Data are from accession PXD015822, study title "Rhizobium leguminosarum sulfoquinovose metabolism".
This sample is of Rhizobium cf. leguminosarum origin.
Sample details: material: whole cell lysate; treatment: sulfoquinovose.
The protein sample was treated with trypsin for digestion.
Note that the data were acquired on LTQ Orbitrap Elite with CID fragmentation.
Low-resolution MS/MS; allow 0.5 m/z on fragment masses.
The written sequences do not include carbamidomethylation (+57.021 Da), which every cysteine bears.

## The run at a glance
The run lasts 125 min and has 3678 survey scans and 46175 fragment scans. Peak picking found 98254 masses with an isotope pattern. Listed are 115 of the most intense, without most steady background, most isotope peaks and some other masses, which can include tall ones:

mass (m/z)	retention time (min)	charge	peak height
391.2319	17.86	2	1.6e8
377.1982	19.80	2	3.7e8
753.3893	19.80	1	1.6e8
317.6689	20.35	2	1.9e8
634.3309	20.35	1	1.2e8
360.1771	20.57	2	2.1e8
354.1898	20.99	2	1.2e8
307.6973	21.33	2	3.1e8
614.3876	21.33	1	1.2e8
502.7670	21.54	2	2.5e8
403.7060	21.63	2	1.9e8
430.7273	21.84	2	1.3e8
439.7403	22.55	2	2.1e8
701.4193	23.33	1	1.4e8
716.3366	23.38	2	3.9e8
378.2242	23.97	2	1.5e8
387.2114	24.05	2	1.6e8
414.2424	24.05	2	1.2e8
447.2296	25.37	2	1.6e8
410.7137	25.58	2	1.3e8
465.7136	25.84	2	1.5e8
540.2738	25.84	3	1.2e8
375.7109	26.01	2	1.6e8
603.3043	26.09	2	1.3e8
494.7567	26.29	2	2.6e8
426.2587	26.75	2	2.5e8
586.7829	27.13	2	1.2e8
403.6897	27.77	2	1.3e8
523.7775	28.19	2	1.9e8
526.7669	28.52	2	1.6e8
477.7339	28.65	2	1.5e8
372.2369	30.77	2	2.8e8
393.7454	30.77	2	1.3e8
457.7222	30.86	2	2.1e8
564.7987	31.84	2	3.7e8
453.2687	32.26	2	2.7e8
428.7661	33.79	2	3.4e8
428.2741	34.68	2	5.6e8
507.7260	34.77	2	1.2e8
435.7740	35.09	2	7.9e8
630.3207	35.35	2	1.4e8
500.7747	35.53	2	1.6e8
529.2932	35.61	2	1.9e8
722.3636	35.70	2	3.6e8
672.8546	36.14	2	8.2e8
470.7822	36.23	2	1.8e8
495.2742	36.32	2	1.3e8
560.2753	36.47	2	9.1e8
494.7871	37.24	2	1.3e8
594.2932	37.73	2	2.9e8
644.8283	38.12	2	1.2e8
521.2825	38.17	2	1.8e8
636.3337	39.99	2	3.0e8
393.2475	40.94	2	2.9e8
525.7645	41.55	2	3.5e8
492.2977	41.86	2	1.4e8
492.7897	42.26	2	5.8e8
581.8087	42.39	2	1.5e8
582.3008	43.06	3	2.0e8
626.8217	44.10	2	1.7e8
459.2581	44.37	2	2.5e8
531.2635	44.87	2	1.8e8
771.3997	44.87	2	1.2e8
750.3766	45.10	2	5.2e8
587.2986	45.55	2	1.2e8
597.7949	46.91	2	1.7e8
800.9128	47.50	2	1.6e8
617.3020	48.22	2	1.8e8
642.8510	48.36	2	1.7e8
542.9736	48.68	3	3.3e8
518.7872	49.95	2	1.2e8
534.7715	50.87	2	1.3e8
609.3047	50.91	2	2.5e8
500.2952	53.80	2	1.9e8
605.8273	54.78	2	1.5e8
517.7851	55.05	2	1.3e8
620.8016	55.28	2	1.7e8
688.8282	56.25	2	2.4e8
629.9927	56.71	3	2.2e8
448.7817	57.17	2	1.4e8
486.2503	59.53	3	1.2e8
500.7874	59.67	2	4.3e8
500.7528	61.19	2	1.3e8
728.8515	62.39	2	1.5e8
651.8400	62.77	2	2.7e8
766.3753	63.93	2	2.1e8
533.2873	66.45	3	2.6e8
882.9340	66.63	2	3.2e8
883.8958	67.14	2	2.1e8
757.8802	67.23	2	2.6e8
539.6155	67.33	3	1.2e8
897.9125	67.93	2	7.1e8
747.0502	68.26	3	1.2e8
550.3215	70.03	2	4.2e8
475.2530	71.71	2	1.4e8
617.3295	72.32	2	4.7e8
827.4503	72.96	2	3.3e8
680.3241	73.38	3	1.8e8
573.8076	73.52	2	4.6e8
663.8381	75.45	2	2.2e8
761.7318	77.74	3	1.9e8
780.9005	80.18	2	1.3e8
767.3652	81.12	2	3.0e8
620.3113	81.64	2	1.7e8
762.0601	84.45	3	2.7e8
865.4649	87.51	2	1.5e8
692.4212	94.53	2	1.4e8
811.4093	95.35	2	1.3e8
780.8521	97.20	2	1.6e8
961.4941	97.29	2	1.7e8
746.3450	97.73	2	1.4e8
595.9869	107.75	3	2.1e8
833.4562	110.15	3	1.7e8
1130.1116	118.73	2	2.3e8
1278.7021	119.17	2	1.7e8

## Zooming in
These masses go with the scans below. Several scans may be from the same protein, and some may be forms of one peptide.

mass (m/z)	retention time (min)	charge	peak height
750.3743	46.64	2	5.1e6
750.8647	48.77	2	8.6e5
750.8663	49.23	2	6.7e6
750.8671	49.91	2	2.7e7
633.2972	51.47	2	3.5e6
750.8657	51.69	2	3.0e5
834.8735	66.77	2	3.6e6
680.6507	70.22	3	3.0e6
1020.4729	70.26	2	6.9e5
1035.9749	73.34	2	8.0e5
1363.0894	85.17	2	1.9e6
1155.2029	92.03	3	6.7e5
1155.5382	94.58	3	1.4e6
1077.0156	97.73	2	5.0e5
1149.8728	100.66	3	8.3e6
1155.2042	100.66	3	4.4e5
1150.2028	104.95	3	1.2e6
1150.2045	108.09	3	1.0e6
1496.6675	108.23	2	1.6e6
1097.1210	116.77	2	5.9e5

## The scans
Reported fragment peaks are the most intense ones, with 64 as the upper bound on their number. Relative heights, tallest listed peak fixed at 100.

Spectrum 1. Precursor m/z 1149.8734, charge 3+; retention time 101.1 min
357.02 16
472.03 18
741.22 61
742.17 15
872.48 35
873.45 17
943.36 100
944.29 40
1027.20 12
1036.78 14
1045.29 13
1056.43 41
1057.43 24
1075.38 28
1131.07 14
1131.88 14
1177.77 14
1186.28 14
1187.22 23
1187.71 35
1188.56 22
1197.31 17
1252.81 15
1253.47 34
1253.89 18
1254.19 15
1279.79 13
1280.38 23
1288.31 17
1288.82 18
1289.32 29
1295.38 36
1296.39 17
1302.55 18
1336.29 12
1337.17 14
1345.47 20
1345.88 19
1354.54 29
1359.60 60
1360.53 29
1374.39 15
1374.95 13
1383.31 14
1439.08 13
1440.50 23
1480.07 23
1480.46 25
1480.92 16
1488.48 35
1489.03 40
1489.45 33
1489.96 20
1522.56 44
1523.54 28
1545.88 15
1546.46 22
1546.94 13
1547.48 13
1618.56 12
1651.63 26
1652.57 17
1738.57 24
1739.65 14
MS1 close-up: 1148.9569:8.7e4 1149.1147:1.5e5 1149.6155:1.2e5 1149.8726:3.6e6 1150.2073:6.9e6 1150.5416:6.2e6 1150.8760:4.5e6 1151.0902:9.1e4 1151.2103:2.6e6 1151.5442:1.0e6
Fragment annotation: y3+ at 357.02 | y4+ at 472.03 | y7+ at 741.22 | y8+ at 872.48 | y9+ at 943.36 | y10+ at 1056.43 | y12+ at 1302.55 | y13+ at 1359.60 | y14+ at 1522.56 | y15+ at 1651.63 | y16+ at 1738.57 | y25++ at 1374.95 | y29++ at 1618.56 | b9+ at 1075.38 | b11+ at 1295.38 | b13+ at 1480.46 | b18++ at 1045.29 | b20++ at 1131.07 | b22++ at 1253.47 | b23++ at 1288.82 | b26++ at 1439.08 | b27++ at 1489.03 | b28++ at 1546.46 | y22++ or b21-H2O++ at 1187.22 | y7+ isotope at 742.17 | y8+ isotope at 873.45 | y9+ isotope at 944.29 | y10+ isotope at 1057.43 | b11+ isotope at 1296.39 | y13+ isotope at 1360.53 | y14+ isotope at 1523.54 | y15+ isotope at 1652.57 | y16+ isotope at 1739.65
Candidate peptides:
- VLDKNEDNFGYNAQTSEYGDMIAMGIVDPLK [95%]

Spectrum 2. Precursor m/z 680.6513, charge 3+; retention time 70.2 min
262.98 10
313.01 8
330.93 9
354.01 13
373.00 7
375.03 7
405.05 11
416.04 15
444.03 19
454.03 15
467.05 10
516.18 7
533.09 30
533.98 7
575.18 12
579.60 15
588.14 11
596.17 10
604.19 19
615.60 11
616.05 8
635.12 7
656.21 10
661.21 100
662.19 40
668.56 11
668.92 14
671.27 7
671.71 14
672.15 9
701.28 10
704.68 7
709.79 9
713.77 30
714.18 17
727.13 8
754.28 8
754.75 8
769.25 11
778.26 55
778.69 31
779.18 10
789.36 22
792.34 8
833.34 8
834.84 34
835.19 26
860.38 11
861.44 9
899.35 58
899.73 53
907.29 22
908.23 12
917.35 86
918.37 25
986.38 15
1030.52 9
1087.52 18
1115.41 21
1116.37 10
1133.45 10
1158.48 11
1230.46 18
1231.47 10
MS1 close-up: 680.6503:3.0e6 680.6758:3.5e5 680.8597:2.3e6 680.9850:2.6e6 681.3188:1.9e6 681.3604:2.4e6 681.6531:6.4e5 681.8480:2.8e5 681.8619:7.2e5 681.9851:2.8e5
Fragment annotation: y3+ at 405.05 | y4+ at 533.09 | y5+ at 604.19 | y6+ at 661.21 | y7+ at 792.34 | y8+ at 907.29 | y8++ at 454.03 | y11++ at 656.21 | y12++ at 713.77 | y13++ at 778.26 | y14++ at 834.84 | y15++ at 899.35 | b9+ at 1133.45 | b13++ at 754.28 | y4-NH3+ at 516.18 | y12-H2O++ at 704.68 | b3-H2O+ at 354.01 | b4-H2O+ at 467.05 | b5-H2O+ at 596.17 | b8-H2O+ at 986.38 | b9-H2O+ at 1115.41 | b10-H2O+ at 1230.46 | b12-H2O++ at 709.79 | a6+ at 701.28 | y4+ isotope at 533.98 | y6+ isotope at 662.19 | y8+ isotope at 908.23 | b9-H2O+ isotope at 1116.37 | b10-H2O+ isotope at 1231.47
Candidate peptides:
- EIELEDKFEN(+0.98)MGAQMVR [98%]

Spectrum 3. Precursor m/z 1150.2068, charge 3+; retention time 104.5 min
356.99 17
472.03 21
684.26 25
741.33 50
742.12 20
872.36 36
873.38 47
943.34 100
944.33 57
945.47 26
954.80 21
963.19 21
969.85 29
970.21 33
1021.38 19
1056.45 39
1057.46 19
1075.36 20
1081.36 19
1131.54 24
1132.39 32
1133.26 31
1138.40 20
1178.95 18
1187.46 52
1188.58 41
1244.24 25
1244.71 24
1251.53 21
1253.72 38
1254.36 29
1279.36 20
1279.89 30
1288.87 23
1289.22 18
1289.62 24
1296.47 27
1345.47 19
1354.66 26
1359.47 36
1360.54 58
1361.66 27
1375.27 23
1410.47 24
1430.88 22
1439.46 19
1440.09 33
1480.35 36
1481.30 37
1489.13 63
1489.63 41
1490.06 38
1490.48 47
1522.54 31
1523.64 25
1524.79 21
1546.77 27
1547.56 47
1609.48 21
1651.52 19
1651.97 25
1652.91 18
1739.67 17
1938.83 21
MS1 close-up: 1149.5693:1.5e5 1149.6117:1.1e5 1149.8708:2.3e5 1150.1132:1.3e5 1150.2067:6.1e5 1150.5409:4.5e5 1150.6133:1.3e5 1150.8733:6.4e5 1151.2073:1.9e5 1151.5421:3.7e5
Fragment annotation: y3+ at 356.99 | y4+ at 472.03 | y6+ at 684.26 | y7+ at 741.33 | y8+ at 872.36 | y9+ at 943.34 | y10+ at 1056.45 | y11+ at 1187.46 | y13+ at 1359.47 | y14+ at 1522.54 | y25++ at 1375.27 | y26++ at 1440.09 | b9+ at 1075.36 | b10+ at 1132.39 | b12+ at 1410.47 | b14+ at 1609.48 | b20++ at 1131.54 | b22++ at 1253.72 | b23++ at 1288.87 | b24++ at 1354.66 | b26++ at 1439.46 | b27++ at 1489.13 | b28++ at 1546.77 | b30++ at 1651.97 | b17-H2O++ at 954.80 | b23-H2O++ at 1279.89 | b24-H2O++ at 1345.47 | y22-NH3++ or y22-H2O++ at 1178.95 | y9+ isotope at 944.33 | y10+ isotope at 1057.46 | y11+ isotope at 1188.58 | y14+ isotope at 1523.64
Candidate peptides:
- VLDKNEDNFGYN(+0.98)AQTSEYGDMIAMGIVDPLK [35%]
- VLDKNEDN(+0.98)FGYNAQTSEYGDMIAMGIVDPLK [20%]
- VLDKN(+0.98)EDNFGYNAQTSEYGDMIAMGIVDPLK [10%]

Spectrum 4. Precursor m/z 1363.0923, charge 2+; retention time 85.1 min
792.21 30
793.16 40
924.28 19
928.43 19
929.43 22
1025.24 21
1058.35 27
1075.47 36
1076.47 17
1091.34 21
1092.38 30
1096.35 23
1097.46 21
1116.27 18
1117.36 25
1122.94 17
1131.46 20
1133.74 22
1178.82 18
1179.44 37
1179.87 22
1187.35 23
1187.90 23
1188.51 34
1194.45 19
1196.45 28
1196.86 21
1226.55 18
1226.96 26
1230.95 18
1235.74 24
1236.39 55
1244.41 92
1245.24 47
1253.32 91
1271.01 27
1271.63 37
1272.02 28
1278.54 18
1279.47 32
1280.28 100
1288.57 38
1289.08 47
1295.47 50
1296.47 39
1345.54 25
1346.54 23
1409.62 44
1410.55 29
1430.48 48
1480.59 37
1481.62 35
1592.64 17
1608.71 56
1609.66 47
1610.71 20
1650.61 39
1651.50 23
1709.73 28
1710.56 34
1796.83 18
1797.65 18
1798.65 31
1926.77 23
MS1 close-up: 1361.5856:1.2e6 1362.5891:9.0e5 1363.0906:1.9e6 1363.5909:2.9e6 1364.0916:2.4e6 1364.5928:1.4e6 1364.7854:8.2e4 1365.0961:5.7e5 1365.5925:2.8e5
Relative to scan 1, the neutral mass is about 722.43 Da lighter. Recurring here: that scan's b9+, b11+, b13+ and b23++. Shifted by that mass: scan 1's y15+ to 929.43 (y8+ here).
Fragment annotation: y8+ at 929.43 | y10+ at 1117.36 | y13+ at 1430.48 | y15+ at 1650.61 | y16+ at 1797.65 | b8+ at 928.43 | b9+ at 1075.47 | b11+ at 1295.47 | b12+ at 1409.62 | b13+ at 1480.59 | b14+ at 1608.71 | b15+ at 1709.73 | b16+ at 1796.83 | b21++ at 1196.45 | b23++ at 1288.57 | b9-NH3+ at 1058.35 | b11-NH3+ at 1278.54 | b9+ isotope at 1076.47 | b11+ isotope at 1296.47 | b12+ isotope at 1410.55 | b13+ isotope at 1481.62 | b14+ isotope at 1609.66 | y15+ isotope at 1651.50 | b15+ isotope at 1710.56
Candidate peptides:
- VLDKNEDNFGYNAQTSEYGDMIAM [99%]

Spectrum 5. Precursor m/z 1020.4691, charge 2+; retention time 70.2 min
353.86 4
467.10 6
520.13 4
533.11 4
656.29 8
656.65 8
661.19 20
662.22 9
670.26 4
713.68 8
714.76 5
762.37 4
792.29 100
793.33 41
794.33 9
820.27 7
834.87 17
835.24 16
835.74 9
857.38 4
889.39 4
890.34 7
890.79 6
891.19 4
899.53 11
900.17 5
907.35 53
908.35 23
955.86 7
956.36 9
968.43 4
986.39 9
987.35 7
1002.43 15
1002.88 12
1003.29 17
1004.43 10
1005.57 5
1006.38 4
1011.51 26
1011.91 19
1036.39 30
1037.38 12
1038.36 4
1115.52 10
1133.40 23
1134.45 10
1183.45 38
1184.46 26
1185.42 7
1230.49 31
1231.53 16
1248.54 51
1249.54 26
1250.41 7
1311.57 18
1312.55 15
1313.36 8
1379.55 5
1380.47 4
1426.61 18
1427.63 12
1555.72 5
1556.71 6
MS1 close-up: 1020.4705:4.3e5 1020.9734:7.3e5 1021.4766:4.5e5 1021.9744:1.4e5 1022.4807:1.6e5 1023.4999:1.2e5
The same neutral mass as scan 2, in a different charge state and at about the same time. Shared peaks include scan 2's y4+, y6+, y7+, y8+, y11++, y12++, y14++ and y15++.
Fragment annotation: y4+ at 533.11 | y6+ at 661.19 | y7+ at 792.29 | y8+ at 907.35 | y9+ at 1036.39 | y10+ at 1183.45 | y11+ at 1311.57 | y11++ at 656.29 | y12+ at 1426.61 | y12++ at 713.68 | y13+ at 1555.72 | y14++ at 834.87 | y15++ at 899.53 | y16++ at 956.36 | b7+ at 857.38 | b8+ at 1004.43 | b9+ at 1133.40 | b10+ at 1248.54 | b11+ at 1379.55 | y8-H2O+ at 889.39 | b4-H2O+ at 467.10 | b8-H2O+ at 986.39 | b9-H2O+ at 1115.52 | b10-H2O+ at 1230.49 | p-H2O++ at 1011.51 | y6+ isotope at 662.22 | y7+ isotope at 793.33 | y8+ isotope at 908.35 | b8+ isotope at 1005.57 | y9+ isotope at 1037.38 | b9+ isotope at 1134.45 | y10+ isotope at 1184.46 | b10-H2O+ isotope at 1231.53 | b10+ isotope at 1249.54 | y11+ isotope at 1312.55 | b11+ isotope at 1380.47 | y12+ isotope at 1427.63 | y13+ isotope at 1556.71
Candidate peptides:
- EIELEDKFEN(+0.98)MGAQMVR [99%]

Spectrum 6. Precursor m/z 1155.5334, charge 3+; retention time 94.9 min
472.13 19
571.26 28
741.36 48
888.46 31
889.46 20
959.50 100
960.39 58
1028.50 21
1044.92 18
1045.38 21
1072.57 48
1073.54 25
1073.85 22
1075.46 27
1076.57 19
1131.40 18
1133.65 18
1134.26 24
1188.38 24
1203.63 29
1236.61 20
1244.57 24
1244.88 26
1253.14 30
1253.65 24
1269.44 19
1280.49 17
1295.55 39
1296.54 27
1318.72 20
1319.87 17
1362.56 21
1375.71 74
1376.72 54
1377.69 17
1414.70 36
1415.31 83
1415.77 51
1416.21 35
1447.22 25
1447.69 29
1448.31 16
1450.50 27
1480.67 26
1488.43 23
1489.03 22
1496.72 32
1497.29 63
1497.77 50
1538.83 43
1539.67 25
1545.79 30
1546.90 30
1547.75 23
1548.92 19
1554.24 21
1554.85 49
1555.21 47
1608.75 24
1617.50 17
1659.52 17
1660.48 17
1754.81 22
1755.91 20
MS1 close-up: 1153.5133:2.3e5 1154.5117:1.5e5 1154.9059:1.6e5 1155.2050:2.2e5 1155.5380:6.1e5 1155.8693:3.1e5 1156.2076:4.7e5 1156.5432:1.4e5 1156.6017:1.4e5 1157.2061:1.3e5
Fragment annotation: y4+ at 472.13 | y5+ at 571.26 | y7+ at 741.36 | y8+ at 888.46 | y9+ at 959.50 | y10+ at 1072.57 | y11+ at 1203.63 | y12+ at 1318.72 | y13+ at 1375.71 | y14+ at 1538.83 | y16+ at 1754.81 | y19++ at 1028.50 | y23++ at 1269.44 | b9+ at 1075.46 | b11+ at 1295.55 | b13+ at 1480.67 | b18++ at 1045.38 | b19++ at 1073.85 | b20++ at 1131.40 | b22++ at 1253.65 | b24++ at 1362.56 | b26++ at 1447.69 | b27++ at 1497.29 | b28++ at 1554.85 | b22-H2O++ at 1244.57 | b28-H2O++ at 1545.79 | b23-NH3++ or b23-H2O++ at 1280.49 | y8+ isotope at 889.46 | y9+ isotope at 960.39 | y10+ isotope at 1073.54 | b9+ isotope at 1076.57 | b11+ isotope at 1296.54 | y12+ isotope at 1319.87 | y13+ isotope at 1376.72 | y14+ isotope at 1539.67 | y16+ isotope at 1755.91
Candidate peptides:
- VLDKNEDNFGYNAQ(+0.98)TSEYGDMIAM(+15.99)GIVDPLK [25%]
- VLDKNEDN(+0.98)FGYNAQTSEYGDMIAM(+15.99)GIVDPLK [20%]
- VLDKNEDNFGYN(+0.98)AQTSEYGDMIAM(+15.99)GIVDPLK [15%]
- VLDKN(+0.98)EDNFGYNAQTSEYGDMIAM(+15.99)GIVDPLK [10%]

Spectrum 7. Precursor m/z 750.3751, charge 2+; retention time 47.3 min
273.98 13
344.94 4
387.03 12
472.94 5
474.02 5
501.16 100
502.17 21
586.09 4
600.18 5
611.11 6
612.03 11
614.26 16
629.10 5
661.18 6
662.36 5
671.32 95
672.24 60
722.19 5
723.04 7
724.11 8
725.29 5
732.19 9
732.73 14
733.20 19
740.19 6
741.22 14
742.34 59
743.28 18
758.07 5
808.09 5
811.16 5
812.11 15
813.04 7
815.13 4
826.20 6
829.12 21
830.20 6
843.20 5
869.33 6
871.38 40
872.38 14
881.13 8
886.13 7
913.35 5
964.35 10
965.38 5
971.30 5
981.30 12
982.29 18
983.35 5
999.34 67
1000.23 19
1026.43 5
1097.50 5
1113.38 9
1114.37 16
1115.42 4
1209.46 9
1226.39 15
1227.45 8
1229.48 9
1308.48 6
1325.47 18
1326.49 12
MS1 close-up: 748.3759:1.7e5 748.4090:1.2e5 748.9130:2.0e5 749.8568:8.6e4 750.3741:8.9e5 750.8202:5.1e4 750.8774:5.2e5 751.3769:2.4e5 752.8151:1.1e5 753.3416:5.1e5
Fragment annotation: y2+ at 273.98 | y3+ at 387.03 | y4+ at 501.16 | y5+ at 614.26 | y6+ at 671.32 | y7+ at 742.34 | y8+ at 871.38 | y10+ at 1114.37 | y11+ at 1229.48 | b6+ at 629.10 | b7+ at 758.07 | b8+ at 829.12 | b9+ at 886.13 | b11+ at 1113.38 | b12+ at 1226.39 | b13+ at 1325.47 | y10-NH3+ at 1097.50 | b6-H2O+ at 611.11 | b6-NH3+ at 612.03 | b7-H2O+ at 740.19 | b8-H2O+ at 811.16 | b8-NH3+ at 812.11 | b9-NH3+ at 869.33 | b10-H2O+ at 981.30 | b10-NH3+ at 982.29 | b12-NH3+ at 1209.46 | b13-NH3+ at 1308.48 | a10+ at 971.30 | y9+ or b10+ at 999.34 | y4+ isotope at 502.17 | y7+ isotope at 743.28 | b8-NH3+ isotope at 813.04 | b8+ isotope at 830.20 | y8+ isotope at 872.38 | b10-NH3+ isotope at 983.35 | y10+ isotope at 1115.42 | b12+ isotope at 1227.45
Candidate peptides:
- GVNDDQEAGINIVR [99%]

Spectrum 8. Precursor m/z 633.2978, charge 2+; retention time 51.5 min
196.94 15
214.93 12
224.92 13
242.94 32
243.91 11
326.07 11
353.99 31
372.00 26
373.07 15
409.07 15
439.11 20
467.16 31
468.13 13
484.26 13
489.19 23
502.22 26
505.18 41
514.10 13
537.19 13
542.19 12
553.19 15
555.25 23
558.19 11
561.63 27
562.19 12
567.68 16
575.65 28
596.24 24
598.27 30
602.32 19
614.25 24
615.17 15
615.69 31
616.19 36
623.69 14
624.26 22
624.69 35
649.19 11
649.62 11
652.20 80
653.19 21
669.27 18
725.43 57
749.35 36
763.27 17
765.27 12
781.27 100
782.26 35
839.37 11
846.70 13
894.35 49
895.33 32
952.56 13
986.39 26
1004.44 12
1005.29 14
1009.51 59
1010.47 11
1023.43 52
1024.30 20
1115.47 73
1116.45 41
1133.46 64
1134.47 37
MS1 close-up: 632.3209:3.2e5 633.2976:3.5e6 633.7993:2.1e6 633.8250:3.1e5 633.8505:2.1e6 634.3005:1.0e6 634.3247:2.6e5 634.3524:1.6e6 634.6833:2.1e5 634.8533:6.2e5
Against scan 5, this peptide measures about 774.34 Da lighter. The peaks in common include that scan's b8+ and b9+. Shifted by that mass: that scan's y10+ to 409.07 (y3+ here), y11+ to 537.19 (y4+ here), y12+ to 652.20 (y5+ here), y13+ to 781.27 (y6+ here).
Fragment annotation: y3+ at 409.07 | y4+ at 537.19 | y5+ at 652.20 | y6+ at 781.27 | y7+ at 894.35 | y8+ at 1023.43 | b2+ at 242.94 | b3+ at 372.00 | b5+ at 614.25 | b8+ at 1004.44 | b9+ at 1133.46 | y6-H2O+ at 763.27 | b4-H2O+ at 467.16 | b5-H2O+ at 596.24 | b7-H2O+ at 839.37 | b8-H2O+ at 986.39 | b9-H2O+ at 1115.47 | p-H2O++ at 624.69 | b4-H2O+ isotope at 468.13 | y5+ isotope at 653.19 | y6+ isotope at 782.26 | y7+ isotope at 895.33 | y8+ isotope at 1024.30 | b9-H2O+ isotope at 1116.45 | b9+ isotope at 1134.47
Candidate peptides:
- EIELEDKFEN [99%]

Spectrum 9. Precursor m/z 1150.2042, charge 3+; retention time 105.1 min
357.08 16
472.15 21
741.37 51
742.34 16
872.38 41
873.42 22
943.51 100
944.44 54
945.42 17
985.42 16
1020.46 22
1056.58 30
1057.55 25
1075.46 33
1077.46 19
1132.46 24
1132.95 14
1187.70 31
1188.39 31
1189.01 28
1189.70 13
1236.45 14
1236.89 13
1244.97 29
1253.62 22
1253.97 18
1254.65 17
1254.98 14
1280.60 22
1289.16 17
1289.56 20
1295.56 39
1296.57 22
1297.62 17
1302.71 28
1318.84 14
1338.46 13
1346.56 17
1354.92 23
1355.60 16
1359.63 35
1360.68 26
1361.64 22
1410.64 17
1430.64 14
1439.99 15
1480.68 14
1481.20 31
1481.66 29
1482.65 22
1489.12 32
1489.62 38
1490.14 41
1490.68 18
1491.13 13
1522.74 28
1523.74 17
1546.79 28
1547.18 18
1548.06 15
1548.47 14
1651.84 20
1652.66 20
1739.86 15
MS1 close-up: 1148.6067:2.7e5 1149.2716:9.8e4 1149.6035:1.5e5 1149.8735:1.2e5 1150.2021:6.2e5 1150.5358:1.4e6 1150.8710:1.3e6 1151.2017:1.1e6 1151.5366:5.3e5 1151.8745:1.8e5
Compared with scan 1, this peptide measures about 0.99 Da heavier. Shared peaks include scan 1's y3+, y7+, y8+, y9+, y10+, y12+, y13+ and y14+.
Fragment annotation: y3+ at 357.08 | y7+ at 741.37 | y8+ at 872.38 | y9+ at 943.51 | y10+ at 1056.58 | y12+ at 1302.71 | y13+ at 1359.63 | y14+ at 1522.74 | y19++ at 1020.46 | y20++ at 1077.46 | b9+ at 1075.46 | b10+ at 1132.46 | b11+ at 1295.56 | b12+ at 1410.64 | b13+ at 1481.66 | b22++ at 1253.62 | b23++ at 1289.16 | b24++ at 1354.92 | b27++ at 1489.62 | b28++ at 1546.79 | b26-H2O++ at 1430.64 | y4+ or y9++ at 472.15 | y11+ or y22++ at 1187.70 | b22-NH3++ or b22-H2O++ at 1244.97 | y26++ or b26++ at 1439.99 | y15+ or b30++ at 1651.84 | y7+ isotope at 742.34 | y8+ isotope at 873.42 | y9+ isotope at 944.44 | y10+ isotope at 1057.55 | b11+ isotope at 1296.57 | y13+ isotope at 1360.68 | b13+ isotope at 1482.65 | y14+ isotope at 1523.74
Candidate peptides:
- VLDKNEDNFGYN(+0.98)AQTSEYGDMIAMGIVDPLK [60%]
- VLDKNEDNFGYNAQ(+0.98)TSEYGDMIAMGIVDPLK [10%]

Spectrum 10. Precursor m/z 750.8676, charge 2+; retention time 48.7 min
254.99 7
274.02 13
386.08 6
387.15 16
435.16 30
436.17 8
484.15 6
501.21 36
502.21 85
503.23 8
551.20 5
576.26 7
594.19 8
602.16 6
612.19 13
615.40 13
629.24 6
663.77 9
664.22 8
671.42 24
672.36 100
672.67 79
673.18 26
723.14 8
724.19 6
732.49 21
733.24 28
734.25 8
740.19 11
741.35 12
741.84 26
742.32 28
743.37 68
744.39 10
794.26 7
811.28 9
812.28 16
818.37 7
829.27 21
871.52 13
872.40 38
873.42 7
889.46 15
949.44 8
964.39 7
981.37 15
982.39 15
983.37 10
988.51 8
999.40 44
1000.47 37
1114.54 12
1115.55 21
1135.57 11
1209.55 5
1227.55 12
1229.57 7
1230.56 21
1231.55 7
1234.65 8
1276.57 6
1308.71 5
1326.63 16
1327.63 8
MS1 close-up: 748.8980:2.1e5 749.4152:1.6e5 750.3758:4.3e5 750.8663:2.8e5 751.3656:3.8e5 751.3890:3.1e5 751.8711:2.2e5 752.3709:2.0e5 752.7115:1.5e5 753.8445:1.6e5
Relative to scan 7, the neutral mass is about 0.99 Da heavier. Shared peaks include that scan's b6+, b8+, y2+ and y3+.
Fragment annotation: y2+ at 274.02 | y3+ at 387.15 | y4+ at 502.21 | y5+ at 615.40 | y6+ at 672.36 | y7+ at 743.37 | y8+ at 872.40 | y9+ at 1000.47 | y10+ at 1115.55 | y11+ at 1230.56 | y12++ at 672.67 | b4+ at 386.08 | b5+ at 501.21 | b6+ at 629.24 | b8+ at 829.27 | b10+ at 999.40 | b11+ at 1114.54 | b12+ at 1227.55 | b5-NH3+ at 484.15 | b6-NH3+ at 612.19 | b7-H2O+ at 740.19 | b8-H2O+ at 811.28 | b8-NH3+ at 812.28 | b10-H2O+ at 981.37 | b10-NH3+ at 982.39 | b12-H2O+ at 1209.55 | b13-H2O+ at 1308.71 | b13+ or y12-H2O+ at 1326.63 | p-H2O++ at 741.84 | y4+ isotope at 503.23 | y7+ isotope at 744.39 | y8+ isotope at 873.42 | b10-NH3+ isotope at 983.37 | y11+ isotope at 1231.55
Candidate peptides:
- GVNDDQEAGIN(+0.98)IVR [99%]

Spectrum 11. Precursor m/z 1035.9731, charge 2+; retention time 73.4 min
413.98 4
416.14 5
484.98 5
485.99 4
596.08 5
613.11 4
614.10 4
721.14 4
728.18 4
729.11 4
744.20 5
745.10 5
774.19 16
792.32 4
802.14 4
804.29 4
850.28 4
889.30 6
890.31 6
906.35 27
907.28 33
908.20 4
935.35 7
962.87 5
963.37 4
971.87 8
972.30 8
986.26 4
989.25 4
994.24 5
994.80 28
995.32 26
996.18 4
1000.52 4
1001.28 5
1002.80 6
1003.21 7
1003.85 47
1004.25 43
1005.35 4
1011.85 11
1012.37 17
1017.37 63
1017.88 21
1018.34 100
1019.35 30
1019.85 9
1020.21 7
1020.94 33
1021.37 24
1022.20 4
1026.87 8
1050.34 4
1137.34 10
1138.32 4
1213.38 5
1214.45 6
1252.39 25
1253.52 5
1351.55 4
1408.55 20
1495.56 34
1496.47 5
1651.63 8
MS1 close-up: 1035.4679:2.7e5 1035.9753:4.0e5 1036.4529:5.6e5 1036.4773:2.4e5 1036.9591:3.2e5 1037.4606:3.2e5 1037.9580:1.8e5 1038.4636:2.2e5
Fragment annotation: y7+ at 804.29 | y8+ at 935.35 | y9+ at 1050.34 | y10+ at 1137.34 | y11+ at 1252.39 | y12+ at 1351.55 | y13+ at 1408.55 | y14+ at 1495.56 | y16+ at 1651.63 | y17++ at 890.31 | b11+ at 1021.37 | b9-NH3+ at 802.14 | a10+ at 906.35 | p-H2O++ at 1026.87 | b11+ isotope at 1022.20 | y10+ isotope at 1138.32 | y11+ isotope at 1253.52 | y14+ isotope at 1496.47
Candidate peptides:
- YGAQGVSGVDSDMNMLEAAR [85%]

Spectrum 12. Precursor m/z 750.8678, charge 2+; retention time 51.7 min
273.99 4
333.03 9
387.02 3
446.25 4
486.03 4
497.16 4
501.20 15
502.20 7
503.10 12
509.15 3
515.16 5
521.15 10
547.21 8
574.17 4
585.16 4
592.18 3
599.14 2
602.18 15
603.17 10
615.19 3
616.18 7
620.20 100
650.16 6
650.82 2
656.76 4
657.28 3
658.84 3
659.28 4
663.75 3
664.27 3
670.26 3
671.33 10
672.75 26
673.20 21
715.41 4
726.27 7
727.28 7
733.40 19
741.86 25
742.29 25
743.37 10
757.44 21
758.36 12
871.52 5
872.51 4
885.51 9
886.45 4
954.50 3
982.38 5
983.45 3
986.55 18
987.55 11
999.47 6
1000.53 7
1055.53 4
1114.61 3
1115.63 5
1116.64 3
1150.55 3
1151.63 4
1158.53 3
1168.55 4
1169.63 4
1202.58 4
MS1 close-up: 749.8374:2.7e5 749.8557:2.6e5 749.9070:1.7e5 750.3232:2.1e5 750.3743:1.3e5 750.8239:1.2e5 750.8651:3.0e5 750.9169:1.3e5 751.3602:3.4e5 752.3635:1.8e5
Same precursor as scan 10, but 3 min later. Shared peaks include scan 10's b5+, b10+, b11+, y2+, y9+, y10+ and y12++.
Fragment annotation: y2+ at 273.99 | y9+ at 1000.53 | y10+ at 1115.63 | y12++ at 672.75 | b5+ at 501.20 | b10+ at 999.47 | b11+ at 1114.61 | p-H2O++ at 741.86 | y10+ isotope at 1116.64
Candidate peptides:
- GVNDDQEAGIN(+0.98)IVR [90%]
- GVN(+0.98)DDQEAGINIVR [10%]

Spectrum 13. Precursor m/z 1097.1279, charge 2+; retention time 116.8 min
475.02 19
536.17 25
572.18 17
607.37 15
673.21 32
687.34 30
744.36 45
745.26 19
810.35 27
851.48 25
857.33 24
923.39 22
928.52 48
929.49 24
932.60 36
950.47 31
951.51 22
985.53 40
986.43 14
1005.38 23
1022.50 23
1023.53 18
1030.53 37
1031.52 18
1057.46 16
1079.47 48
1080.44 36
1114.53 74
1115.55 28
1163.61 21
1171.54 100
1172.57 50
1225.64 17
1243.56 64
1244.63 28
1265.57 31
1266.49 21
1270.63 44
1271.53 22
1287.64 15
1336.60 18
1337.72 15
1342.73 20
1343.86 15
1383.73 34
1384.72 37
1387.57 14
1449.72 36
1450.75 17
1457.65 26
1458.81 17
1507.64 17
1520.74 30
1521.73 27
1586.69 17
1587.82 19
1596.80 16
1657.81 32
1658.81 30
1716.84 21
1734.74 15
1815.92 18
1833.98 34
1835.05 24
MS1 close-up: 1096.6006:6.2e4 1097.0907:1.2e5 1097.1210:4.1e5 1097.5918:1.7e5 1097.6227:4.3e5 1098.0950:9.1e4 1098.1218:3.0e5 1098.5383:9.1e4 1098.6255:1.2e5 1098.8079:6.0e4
Fragment annotation: y5+ at 572.18 | y6+ at 673.21 | y7+ at 744.36 | y8+ at 857.33 | y9+ at 928.52 | y10+ at 1057.46 | y11+ at 1114.53 | y12+ at 1243.56 | y13+ at 1342.73 | y14+ at 1457.65 | y15+ at 1586.69 | y16+ at 1657.81 | b5+ at 536.17 | b6+ at 607.37 | b8+ at 851.48 | b9+ at 950.47 | b10+ at 1079.47 | b12+ at 1265.57 | b13+ at 1336.60 | b14+ at 1449.72 | b15+ at 1520.74 | b17+ at 1734.74 | b18+ at 1833.98 | y12-H2O+ at 1225.64 | b17-H2O+ at 1716.84 | b18-H2O+ at 1815.92 | y7+ isotope at 745.26 | y9+ isotope at 929.49 | b9+ isotope at 951.51 | b10+ isotope at 1080.44 | y11+ isotope at 1115.55 | y12+ isotope at 1244.63 | b12+ isotope at 1266.49 | b13+ isotope at 1337.72 | y13+ isotope at 1343.86 | b14+ isotope at 1450.75 | y14+ isotope at 1458.81 | b15+ isotope at 1521.73 | y15+ isotope at 1587.82 | y16+ isotope at 1658.81 | b18+ isotope at 1835.05
Candidate peptides:
- PLLIVAEDVEGEALATLVVNK [90%]

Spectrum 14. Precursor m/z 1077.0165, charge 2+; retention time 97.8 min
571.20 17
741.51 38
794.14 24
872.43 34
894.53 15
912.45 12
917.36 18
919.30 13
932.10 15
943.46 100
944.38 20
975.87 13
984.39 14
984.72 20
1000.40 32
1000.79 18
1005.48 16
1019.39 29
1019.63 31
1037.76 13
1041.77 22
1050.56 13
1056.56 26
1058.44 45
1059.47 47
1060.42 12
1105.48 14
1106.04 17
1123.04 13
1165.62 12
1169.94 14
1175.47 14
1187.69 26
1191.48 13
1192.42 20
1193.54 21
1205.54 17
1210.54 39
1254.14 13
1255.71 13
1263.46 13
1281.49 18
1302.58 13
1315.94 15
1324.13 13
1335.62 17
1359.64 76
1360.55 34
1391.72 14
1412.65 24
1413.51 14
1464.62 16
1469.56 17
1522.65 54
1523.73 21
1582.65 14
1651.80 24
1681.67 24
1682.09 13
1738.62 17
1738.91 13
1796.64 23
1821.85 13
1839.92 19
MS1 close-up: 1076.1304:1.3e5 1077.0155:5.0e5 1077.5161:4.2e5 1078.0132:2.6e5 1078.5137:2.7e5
Compared with scan 1, this peptide measures about 1294.58 Da lighter. Shared peaks include that scan's y8+, y9+, y10+, y12+, y13+, y14+, y15+ and y16+.
Fragment annotation: y5+ at 571.20 | y7+ at 741.51 | y8+ at 872.43 | y9+ at 943.46 | y10+ at 1056.56 | y11+ at 1187.69 | y12+ at 1302.58 | y13+ at 1359.64 | y14+ at 1522.65 | y15+ at 1651.80 | y16+ at 1738.62 | y17+ at 1839.92 | y18++ at 984.72 | b7+ at 794.14 | b11+ at 1210.54 | b12+ at 1281.49 | b13+ at 1412.65 | b14+ at 1469.56 | b15+ at 1582.65 | b16+ at 1681.67 | b17+ at 1796.64 | y17-H2O+ at 1821.85 | b11-H2O+ at 1192.42 | b11-NH3+ at 1193.54 | b12-H2O+ at 1263.46 | y9+ isotope at 944.38 | y13+ isotope at 1360.55 | b13+ isotope at 1413.51 | y14+ isotope at 1523.73
Candidate peptides:
- NAQTSEYGDMIAMGIVDPLK [99%]

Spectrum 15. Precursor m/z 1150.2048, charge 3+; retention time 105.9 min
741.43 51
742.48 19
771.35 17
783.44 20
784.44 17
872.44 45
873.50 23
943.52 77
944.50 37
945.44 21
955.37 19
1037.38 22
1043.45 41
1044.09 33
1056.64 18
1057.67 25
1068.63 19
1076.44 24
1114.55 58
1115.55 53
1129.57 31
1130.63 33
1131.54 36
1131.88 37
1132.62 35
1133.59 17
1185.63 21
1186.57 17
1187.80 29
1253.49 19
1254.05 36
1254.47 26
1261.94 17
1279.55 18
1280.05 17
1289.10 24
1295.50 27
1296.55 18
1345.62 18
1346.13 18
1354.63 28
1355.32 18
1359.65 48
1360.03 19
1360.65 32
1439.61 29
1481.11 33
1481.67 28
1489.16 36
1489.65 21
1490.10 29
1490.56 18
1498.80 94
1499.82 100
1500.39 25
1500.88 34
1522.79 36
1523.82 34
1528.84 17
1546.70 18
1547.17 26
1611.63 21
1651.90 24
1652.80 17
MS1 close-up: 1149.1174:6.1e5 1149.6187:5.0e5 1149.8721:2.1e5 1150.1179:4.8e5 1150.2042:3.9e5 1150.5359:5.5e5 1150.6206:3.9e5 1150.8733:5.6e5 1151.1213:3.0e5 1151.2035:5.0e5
Fragment annotation: y7+ at 741.43 | y8+ at 872.44 | y9+ at 943.52 | y10+ at 1056.64 | y13+ at 1359.65 | y14+ at 1522.79 | b9+ at 1076.44 | b13+ at 1481.67 | b20++ at 1131.88 | b22++ at 1253.49 | b23++ at 1289.10 | b24++ at 1354.63 | b26++ at 1439.61 | b27++ at 1489.16 | b28++ at 1547.17 | b11-NH3+ at 1279.55 | b23-H2O++ at 1280.05 | b24-H2O++ at 1345.62 | b30++ or y15+ at 1651.90 | y7+ isotope at 742.48 | y8+ isotope at 873.50 | y9+ isotope at 944.50 | y14+ isotope at 1523.82
Candidate peptides:
- VLDKNEDN(+0.98)FGYNAQTSEYGDMIAMGIVDPLK [45%]
- VLDKN(+0.98)EDNFGYNAQTSEYGDMIAMGIVDPLK [25%]
- VLDKNEDNFGYN(+0.98)AQTSEYGDMIAMGIVDPLK [20%]

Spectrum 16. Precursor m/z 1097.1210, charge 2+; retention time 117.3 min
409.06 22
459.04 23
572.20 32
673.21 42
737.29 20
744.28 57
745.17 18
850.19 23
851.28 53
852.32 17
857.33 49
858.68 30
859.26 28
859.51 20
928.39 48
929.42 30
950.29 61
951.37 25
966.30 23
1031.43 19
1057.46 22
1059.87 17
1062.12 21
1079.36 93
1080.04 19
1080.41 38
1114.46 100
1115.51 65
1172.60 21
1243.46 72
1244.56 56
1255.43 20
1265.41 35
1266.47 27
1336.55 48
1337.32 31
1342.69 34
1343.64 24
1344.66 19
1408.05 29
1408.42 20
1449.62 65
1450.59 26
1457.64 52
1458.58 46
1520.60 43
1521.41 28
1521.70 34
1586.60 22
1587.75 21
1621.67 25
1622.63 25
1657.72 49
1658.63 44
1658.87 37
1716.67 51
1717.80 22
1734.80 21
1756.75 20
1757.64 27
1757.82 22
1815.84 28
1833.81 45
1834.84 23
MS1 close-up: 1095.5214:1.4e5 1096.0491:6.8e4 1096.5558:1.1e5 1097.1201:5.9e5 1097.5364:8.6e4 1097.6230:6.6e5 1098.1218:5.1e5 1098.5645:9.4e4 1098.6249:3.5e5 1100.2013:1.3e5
Same precursor as scan 13. The peaks in common include scan 13's y9+, y10+, y11+, y12+, y13+, y14+, y15+ and y16+.
Fragment annotation: y4+ at 459.04 | y5+ at 572.20 | y6+ at 673.21 | y7+ at 744.28 | y8+ at 857.33 | y9+ at 928.39 | y10+ at 1057.46 | y11+ at 1114.46 | y12+ at 1243.46 | y13+ at 1342.69 | y14+ at 1457.64 | y15+ at 1586.60 | y16+ at 1657.72 | y17+ at 1756.75 | b8+ at 851.28 | b9+ at 950.29 | b10+ at 1079.36 | b12+ at 1265.41 | b13+ at 1336.55 | b14+ at 1449.62 | b15+ at 1520.60 | b16+ at 1621.67 | b17+ at 1734.80 | b18+ at 1833.81 | b18-H2O+ at 1815.84 | a4+ at 409.06 | y7+ isotope at 745.17 | b8+ isotope at 852.32 | y9+ isotope at 929.42 | b9+ isotope at 951.37 | y11+ isotope at 1115.51 | y12+ isotope at 1244.56 | b12+ isotope at 1266.47 | y13+ isotope at 1343.64 | b14+ isotope at 1450.59 | y14+ isotope at 1458.58 | b15+ isotope at 1521.41 | y15+ isotope at 1587.75 | b16+ isotope at 1622.63 | y16+ isotope at 1658.63 | y17+ isotope at 1757.64 | b18+ isotope at 1834.84
Candidate peptides:
- PLLIVAEDVEGEALATLVVNK [98%]

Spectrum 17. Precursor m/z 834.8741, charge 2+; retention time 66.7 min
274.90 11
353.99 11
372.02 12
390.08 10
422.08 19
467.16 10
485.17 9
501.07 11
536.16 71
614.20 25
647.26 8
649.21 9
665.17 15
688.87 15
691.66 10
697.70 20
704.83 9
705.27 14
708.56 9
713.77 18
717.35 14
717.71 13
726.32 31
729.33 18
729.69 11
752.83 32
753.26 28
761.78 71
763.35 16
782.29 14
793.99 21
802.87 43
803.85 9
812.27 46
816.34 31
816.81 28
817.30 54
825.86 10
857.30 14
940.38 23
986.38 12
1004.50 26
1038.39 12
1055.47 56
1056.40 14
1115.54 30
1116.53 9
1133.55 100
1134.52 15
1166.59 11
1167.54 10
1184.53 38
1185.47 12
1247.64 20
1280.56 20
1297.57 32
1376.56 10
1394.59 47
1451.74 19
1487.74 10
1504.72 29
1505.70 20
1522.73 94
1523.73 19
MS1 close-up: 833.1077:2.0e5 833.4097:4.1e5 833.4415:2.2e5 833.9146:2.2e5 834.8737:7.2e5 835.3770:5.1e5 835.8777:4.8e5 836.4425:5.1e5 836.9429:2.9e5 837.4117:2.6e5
Against scan 8, this peptide measures about 403.15 Da heavier. Shared peaks include that scan's b5+, b8+ and b9+. Shifted by that mass: that scan's y3+ to 812.27 (y7+ here), y4+ to 940.38 (y8+ here), y5+ to 1055.47 (y9+ here), y6+ to 1184.53 (y10+ here), y7+ to 1297.57 (y11+ here).
Fragment annotation: y4+ at 422.08 | y5+ at 536.16 | y6+ at 665.17 | y7+ at 812.27 | y8+ at 940.38 | y9+ at 1055.47 | y10+ at 1184.53 | y11+ at 1297.57 | y11++ at 649.21 | y12++ at 713.77 | b4+ at 485.17 | b5+ at 614.20 | b6+ at 729.33 | b7+ at 857.30 | b8+ at 1004.50 | b9+ at 1133.55 | b10+ at 1247.64 | b11+ at 1394.59 | b12+ at 1451.74 | b12++ at 726.32 | b13+ at 1522.73 | y6-H2O+ at 647.26 | y9-NH3+ at 1038.39 | y11-NH3+ at 1280.56 | b4-H2O+ at 467.16 | b9-H2O+ at 1115.54 | b11-H2O+ at 1376.56 | b13-H2O+ at 1504.72 | p-H2O++ at 825.86 | y9+ isotope at 1056.40 | b9+ isotope at 1134.52 | y10+ isotope at 1185.47 | b13-H2O+ isotope at 1505.70 | b13+ isotope at 1523.73
Candidate peptides:
- EIELEDKFENM(+15.99)GAQ [99%]

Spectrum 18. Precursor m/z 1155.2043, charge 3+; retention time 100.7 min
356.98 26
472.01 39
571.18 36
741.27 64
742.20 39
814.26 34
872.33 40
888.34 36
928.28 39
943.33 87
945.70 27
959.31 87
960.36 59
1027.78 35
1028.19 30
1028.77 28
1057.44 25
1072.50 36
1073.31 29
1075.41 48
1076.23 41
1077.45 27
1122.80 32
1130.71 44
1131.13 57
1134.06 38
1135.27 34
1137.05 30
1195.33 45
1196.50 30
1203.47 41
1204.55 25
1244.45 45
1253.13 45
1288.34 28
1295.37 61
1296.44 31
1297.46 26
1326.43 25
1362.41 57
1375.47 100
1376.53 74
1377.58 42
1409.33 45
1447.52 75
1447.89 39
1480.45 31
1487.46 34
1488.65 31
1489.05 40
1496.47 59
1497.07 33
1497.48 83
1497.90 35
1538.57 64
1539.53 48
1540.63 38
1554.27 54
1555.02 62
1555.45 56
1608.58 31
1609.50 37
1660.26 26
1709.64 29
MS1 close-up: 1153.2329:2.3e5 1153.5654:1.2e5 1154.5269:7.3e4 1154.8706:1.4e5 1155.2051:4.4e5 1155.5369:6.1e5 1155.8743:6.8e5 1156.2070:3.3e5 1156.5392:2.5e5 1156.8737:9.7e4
Relative to scan 1, this peptide measures about 15.99 Da heavier. The peaks in common include scan 1's b11+, b13+, b20++, b22++, b23++, y3+, y4+ and y7+. Moved by the same mass, divided by the ion's charge: that scan's b28++ to 1554.27, y8+ to 888.34, y9+ to 959.31, y10+ to 1072.50, y13+ to 1375.47.
Fragment annotation: y3+ at 356.98 | y4+ at 472.01 | y5+ at 571.18 | y7+ at 741.27 | y8+ at 888.34 | y9+ at 959.31 | y10+ at 1072.50 | y11+ at 1203.47 | y13+ at 1375.47 | y14+ at 1538.57 | y19++ at 1027.78 | y22++ at 1195.33 | y26++ at 1447.89 | b7+ at 814.26 | b9+ at 1075.41 | b11+ at 1295.37 | b13+ at 1480.45 | b14+ at 1608.58 | b15+ at 1709.64 | b20++ at 1131.13 | b22++ at 1253.13 | b23++ at 1288.34 | b24++ at 1362.41 | b27++ at 1496.47 | b28++ at 1554.27 | b9-H2O+ at 1057.44 | b8+ or y17++ at 928.28 | y7+ isotope at 742.20 | y9+ isotope at 960.36 | b9+ isotope at 1076.23 | y11+ isotope at 1204.55 | b11+ isotope at 1296.44 | y13+ isotope at 1376.53 | y14+ isotope at 1539.53 | b14+ isotope at 1609.50
Candidate peptides:
- VLDKNEDNFGYNAQTSEYGDMIAM(+15.99)GIVDPLK [90%]

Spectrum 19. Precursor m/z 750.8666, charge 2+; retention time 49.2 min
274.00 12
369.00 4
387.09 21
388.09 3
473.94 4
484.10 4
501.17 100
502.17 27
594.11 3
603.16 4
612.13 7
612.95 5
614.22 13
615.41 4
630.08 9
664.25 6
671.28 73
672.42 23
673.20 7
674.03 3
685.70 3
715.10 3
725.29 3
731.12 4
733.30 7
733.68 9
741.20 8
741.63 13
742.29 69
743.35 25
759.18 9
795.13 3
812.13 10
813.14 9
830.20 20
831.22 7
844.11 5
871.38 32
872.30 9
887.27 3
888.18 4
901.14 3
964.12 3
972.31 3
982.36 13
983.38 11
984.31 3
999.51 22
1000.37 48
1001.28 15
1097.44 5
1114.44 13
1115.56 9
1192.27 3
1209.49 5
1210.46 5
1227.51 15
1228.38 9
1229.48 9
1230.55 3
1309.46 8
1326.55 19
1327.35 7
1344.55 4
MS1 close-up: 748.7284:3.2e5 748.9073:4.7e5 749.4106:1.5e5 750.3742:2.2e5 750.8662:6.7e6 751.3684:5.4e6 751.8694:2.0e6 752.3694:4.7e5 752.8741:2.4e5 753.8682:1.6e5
Against scan 7, this peptide measures about 0.98 Da heavier. The peaks in common include scan 7's y2+, y4+, y5+, y6+ and y8+.
Fragment annotation: y2+ at 274.00 | y4+ at 501.17 | y5+ at 614.22 | y6+ at 671.28 | y8+ at 871.38 | y9+ at 999.51 | y12+ at 1344.55 | b6+ at 630.08 | b7+ at 759.18 | b8+ at 830.20 | b9+ at 887.27 | b10+ at 1000.37 | b12+ at 1227.51 | b13+ at 1326.55 | y7-NH3+ at 725.29 | b4-H2O+ at 369.00 | b6-H2O+ at 612.13 | b7-H2O+ at 741.20 | b8-H2O+ at 812.13 | b12-H2O+ at 1209.49 | b13-NH3+ at 1309.46 | a5+ at 473.94 | a7+ at 731.12 | a10+ at 972.31 | b4+ or y3+ at 387.09 | b10-H2O+ or y9-NH3+ at 982.36 | y10+ or b11+ at 1114.44 | p-H2O++ at 741.63 | y6+ isotope at 672.42 | b8+ isotope at 831.22 | y8+ isotope at 872.30 | b10+ isotope at 1001.28 | b12+ isotope at 1228.38
Candidate peptides:
- GVN(+0.98)DDQEAGINIVR [85%]

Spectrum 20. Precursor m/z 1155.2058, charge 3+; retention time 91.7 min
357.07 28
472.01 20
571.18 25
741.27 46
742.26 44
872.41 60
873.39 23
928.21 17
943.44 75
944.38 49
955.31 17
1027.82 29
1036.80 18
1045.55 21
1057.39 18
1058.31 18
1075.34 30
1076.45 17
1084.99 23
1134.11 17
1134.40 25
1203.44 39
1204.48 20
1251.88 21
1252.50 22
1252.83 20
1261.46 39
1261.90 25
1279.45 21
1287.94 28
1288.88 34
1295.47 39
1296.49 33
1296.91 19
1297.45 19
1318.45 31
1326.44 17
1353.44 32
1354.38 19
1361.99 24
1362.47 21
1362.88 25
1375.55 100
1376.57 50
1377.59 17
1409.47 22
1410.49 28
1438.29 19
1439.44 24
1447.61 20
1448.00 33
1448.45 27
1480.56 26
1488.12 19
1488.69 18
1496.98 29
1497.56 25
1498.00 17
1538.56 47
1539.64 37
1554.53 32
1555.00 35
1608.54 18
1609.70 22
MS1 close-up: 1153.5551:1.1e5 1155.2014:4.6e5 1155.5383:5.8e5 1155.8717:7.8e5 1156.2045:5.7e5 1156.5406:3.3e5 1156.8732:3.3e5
The same precursor as scan 18, but 9 min earlier. A modification may sit on another residue here, which would move the fragments between the two sites. Shared peaks include scan 18's y3+, y5+, y7+, y11+, y13+, y14+, y19++ and y26++.
Fragment annotation: y3+ at 357.07 | y5+ at 571.18 | y7+ at 741.27 | y8+ at 872.41 | y9+ at 943.44 | y11+ at 1203.44 | y12+ at 1318.45 | y13+ at 1375.55 | y14+ at 1538.56 | y19++ at 1027.82 | y20++ at 1084.99 | y26++ at 1448.00 | b9+ at 1075.34 | b11+ at 1295.47 | b12+ at 1409.47 | b13+ at 1480.56 | b14+ at 1608.54 | b22++ at 1261.46 | b23++ at 1296.91 | b24++ at 1361.99 | b27++ at 1496.98 | b28++ at 1554.53 | b9-H2O+ at 1057.39 | b22-H2O++ at 1251.88 | y4+ or y9++ at 472.01 | b8+ or y17++ at 928.21 | b23-NH3++ or b23-H2O++ at 1287.94 | y8+ isotope at 873.39 | y9+ isotope at 944.38 | b9+ isotope at 1076.45 | y13+ isotope at 1376.57 | y14+ isotope at 1539.64 | b14+ isotope at 1609.70
Candidate peptides:
- VLDKNEDNFGYNAQTSEYGDM(+15.99)IAMGIVDPLK [99%]

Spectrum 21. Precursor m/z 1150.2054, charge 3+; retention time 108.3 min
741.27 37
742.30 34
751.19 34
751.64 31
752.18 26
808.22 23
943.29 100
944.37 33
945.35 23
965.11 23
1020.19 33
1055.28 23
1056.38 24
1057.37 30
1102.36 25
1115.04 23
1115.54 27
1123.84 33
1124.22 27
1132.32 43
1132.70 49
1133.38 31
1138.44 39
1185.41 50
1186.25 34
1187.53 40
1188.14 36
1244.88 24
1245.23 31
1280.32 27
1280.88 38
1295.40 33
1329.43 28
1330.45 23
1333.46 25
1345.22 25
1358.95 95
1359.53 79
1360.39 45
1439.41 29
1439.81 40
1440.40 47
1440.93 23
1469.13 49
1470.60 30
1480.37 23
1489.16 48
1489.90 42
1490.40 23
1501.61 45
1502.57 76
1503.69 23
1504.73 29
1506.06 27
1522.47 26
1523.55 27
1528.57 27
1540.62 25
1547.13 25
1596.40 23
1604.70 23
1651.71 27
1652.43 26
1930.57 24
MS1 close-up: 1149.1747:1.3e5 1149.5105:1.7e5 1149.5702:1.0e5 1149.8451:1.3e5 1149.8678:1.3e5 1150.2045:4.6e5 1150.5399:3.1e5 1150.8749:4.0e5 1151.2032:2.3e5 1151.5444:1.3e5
Fragment annotation: y7+ at 741.27 | y9+ at 943.29 | y10+ at 1056.38 | y11+ at 1187.53 | y13+ at 1359.53 | y14+ at 1522.47 | y15+ at 1651.71 | y19++ at 1020.19 | y26++ at 1439.81 | b10+ at 1132.32 | b11+ at 1295.40 | b13+ at 1480.37 | b27++ at 1489.16 | y14-H2O+ at 1504.73 | b9-H2O+ at 1057.37 | y9+ isotope at 944.37 | y13+ isotope at 1360.39 | y14+ isotope at 1523.55
Candidate peptides:
- VLDKNEDNFGYNAQTSEYGDMIAMGIVDPLK isolated at M+1 [45%]
- VLDKNEDNFGYN(+0.98)AQTSEYGDMIAMGIVDPLK [20%]
- VLDKNEDN(+0.98)FGYNAQTSEYGDMIAMGIVDPLK [10%]
- VLDKNEDNFGYNAQ(+0.98)TSEYGDMIAMGIVDPLK [5%]

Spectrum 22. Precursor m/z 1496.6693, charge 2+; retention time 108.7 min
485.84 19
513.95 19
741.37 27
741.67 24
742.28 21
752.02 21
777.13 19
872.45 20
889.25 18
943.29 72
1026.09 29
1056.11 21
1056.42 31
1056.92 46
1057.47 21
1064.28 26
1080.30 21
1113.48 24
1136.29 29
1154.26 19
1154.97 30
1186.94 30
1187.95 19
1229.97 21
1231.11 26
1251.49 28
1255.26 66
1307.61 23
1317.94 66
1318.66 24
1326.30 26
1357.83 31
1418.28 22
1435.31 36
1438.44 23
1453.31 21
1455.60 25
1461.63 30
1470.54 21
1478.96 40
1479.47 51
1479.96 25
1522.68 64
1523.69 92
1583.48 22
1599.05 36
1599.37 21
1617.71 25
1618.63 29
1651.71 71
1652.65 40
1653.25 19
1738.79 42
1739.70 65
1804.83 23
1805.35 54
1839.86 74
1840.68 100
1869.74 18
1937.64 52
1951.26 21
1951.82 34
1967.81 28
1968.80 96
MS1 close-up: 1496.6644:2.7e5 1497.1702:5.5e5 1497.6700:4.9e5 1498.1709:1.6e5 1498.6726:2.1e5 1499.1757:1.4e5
Relative to scan 1, the neutral mass is about 455.27 Da lighter. Recurring here: scan 1's y7+, y8+, y9+, y10+, y14+, y15+ and y16+.
Fragment annotation: y7+ at 741.37 | y8+ at 872.45 | y9+ at 943.29 | y10+ at 1056.42 | y14+ at 1522.68 | y15+ at 1651.71 | y16+ at 1738.79 | y17+ at 1839.86 | y18+ at 1967.81 | y22++ at 1186.94 | y24++ at 1317.94 | b13+ at 1470.54 | b10-NH3+ at 1136.29 | y15+ isotope at 1652.65 | y17+ isotope at 1840.68
Candidate peptides:
- NEDNFGYNAQTSEYGDMIAMGIVDPLK [90%]

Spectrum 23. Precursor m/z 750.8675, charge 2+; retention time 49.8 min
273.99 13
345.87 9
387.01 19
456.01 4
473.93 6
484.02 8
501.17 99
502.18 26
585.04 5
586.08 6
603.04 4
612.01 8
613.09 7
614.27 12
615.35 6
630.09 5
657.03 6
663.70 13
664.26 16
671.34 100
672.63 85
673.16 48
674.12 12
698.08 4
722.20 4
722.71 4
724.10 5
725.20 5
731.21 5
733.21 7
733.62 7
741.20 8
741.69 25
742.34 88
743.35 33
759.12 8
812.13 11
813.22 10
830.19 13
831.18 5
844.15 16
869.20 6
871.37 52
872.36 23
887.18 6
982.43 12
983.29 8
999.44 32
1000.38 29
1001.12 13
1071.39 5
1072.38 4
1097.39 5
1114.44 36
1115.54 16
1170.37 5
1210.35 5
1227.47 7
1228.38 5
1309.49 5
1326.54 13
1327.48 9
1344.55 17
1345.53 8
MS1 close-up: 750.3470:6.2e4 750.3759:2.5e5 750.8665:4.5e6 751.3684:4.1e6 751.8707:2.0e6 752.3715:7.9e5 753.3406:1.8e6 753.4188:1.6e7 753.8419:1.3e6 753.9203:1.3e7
Same precursor as scan 10. A modification may sit on another residue here, which would move the fragments between the two sites. The peaks in common include that scan's b12+, y2+ and y12++.
Fragment annotation: y2+ at 273.99 | y4+ at 501.17 | y5+ at 614.27 | y6+ at 671.34 | y7+ at 742.34 | y8+ at 871.37 | y9+ at 999.44 | y10+ at 1114.44 | y12+ at 1344.55 | y12++ at 672.63 | y13++ at 722.20 | b4+ at 387.01 | b6+ at 630.09 | b7+ at 759.12 | b8+ at 830.19 | b9+ at 887.18 | b12+ at 1227.47 | b13+ at 1326.54 | y9-NH3+ at 982.43 | y12-H2O++ at 663.70 | b5-H2O+ at 484.02 | b6-H2O+ at 612.01 | b7-H2O+ at 741.20 | b8-H2O+ at 812.13 | b9-H2O+ at 869.20 | b12-NH3+ at 1210.35 | b13-NH3+ at 1309.49 | a7+ at 731.21 | p-H2O++ at 741.69 | y7+ isotope at 743.35 | b8+ isotope at 831.18 | y8+ isotope at 872.36 | y10+ isotope at 1115.54 | b12+ isotope at 1228.38 | y12+ isotope at 1345.53
Candidate peptides:
- GVN(+0.98)DDQEAGINIVR [90%]

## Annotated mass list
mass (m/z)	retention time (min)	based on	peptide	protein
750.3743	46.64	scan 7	GVNDDQEAGINIVR	a variant or close relative of groEL
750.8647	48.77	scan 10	GVNDDQEAGIN(+0.98)IVR	a variant or close relative of groEL
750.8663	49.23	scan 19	GVN(+0.98)DDQEAGINIVR	a variant or close relative of groEL
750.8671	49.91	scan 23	GVN(+0.98)DDQEAGINIVR	a variant or close relative of groEL
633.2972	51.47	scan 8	EIELEDKFEN	groEL (or a close relative)
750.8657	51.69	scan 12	GVNDDQEAGIN(+0.98)IVR (site uncertain)	a variant or close relative of groEL
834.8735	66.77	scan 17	EIELEDKFENM(+15.99)GAQ	groEL (or a close relative)
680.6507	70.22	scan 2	EIELEDKFEN(+0.98)MGAQMVR	groEL (or a close relative)
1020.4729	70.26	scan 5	EIELEDKFEN(+0.98)MGAQMVR	groEL (or a close relative)
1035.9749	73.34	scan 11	YGAQGVSGVDSDMNMLEAAR	-
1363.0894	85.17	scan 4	VLDKNEDNFGYNAQTSEYGDMIAM	a variant or close relative of groEL
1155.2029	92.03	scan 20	VLDKNEDNFGYNAQTSEYGDM(+15.99)IAMGIVDPLK	a variant or close relative of groEL
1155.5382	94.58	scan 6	VLDKNEDNFGYNAQ(+0.98)TSEYGDMIAM(+15.99)GIVDPLK (only a guess)	a variant or close relative of groEL, if the peptide is right
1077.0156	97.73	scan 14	NAQTSEYGDMIAMGIVDPLK	a variant or close relative of groEL
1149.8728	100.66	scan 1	VLDKNEDNFGYNAQTSEYGDMIAMGIVDPLK	a variant or close relative of groEL
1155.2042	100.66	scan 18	VLDKNEDNFGYNAQTSEYGDMIAM(+15.99)GIVDPLK	a variant or close relative of groEL
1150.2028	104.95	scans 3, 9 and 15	VLDKNEDNFGYN(+0.98)AQTSEYGDMIAMGIVDPLK (uncertain)	a variant or close relative of groEL, if the peptide is right
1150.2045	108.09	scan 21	VLDKNEDNFGYNAQTSEYGDMIAMGIVDPLK isolated at M+1 (modification uncertain)	a variant or close relative of groEL
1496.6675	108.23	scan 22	NEDNFGYNAQTSEYGDMIAMGIVDPLK	a variant or close relative of groEL
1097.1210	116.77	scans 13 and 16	PLLIVAEDVEGEALATLVVNK	a variant or close relative of groEL

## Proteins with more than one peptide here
- Scans 1, 2, 4, 5, 7, 8, 10, 12, 13, 14, 15, 16, 17, 18, 19, 20, 21, 22 and 23: 9 peptides of Chaperonin GroEL (groEL, B5ZRD6, Rhizobium leguminosarum) or of its close relatives. Scans 3, 6 and 9 may belong here too.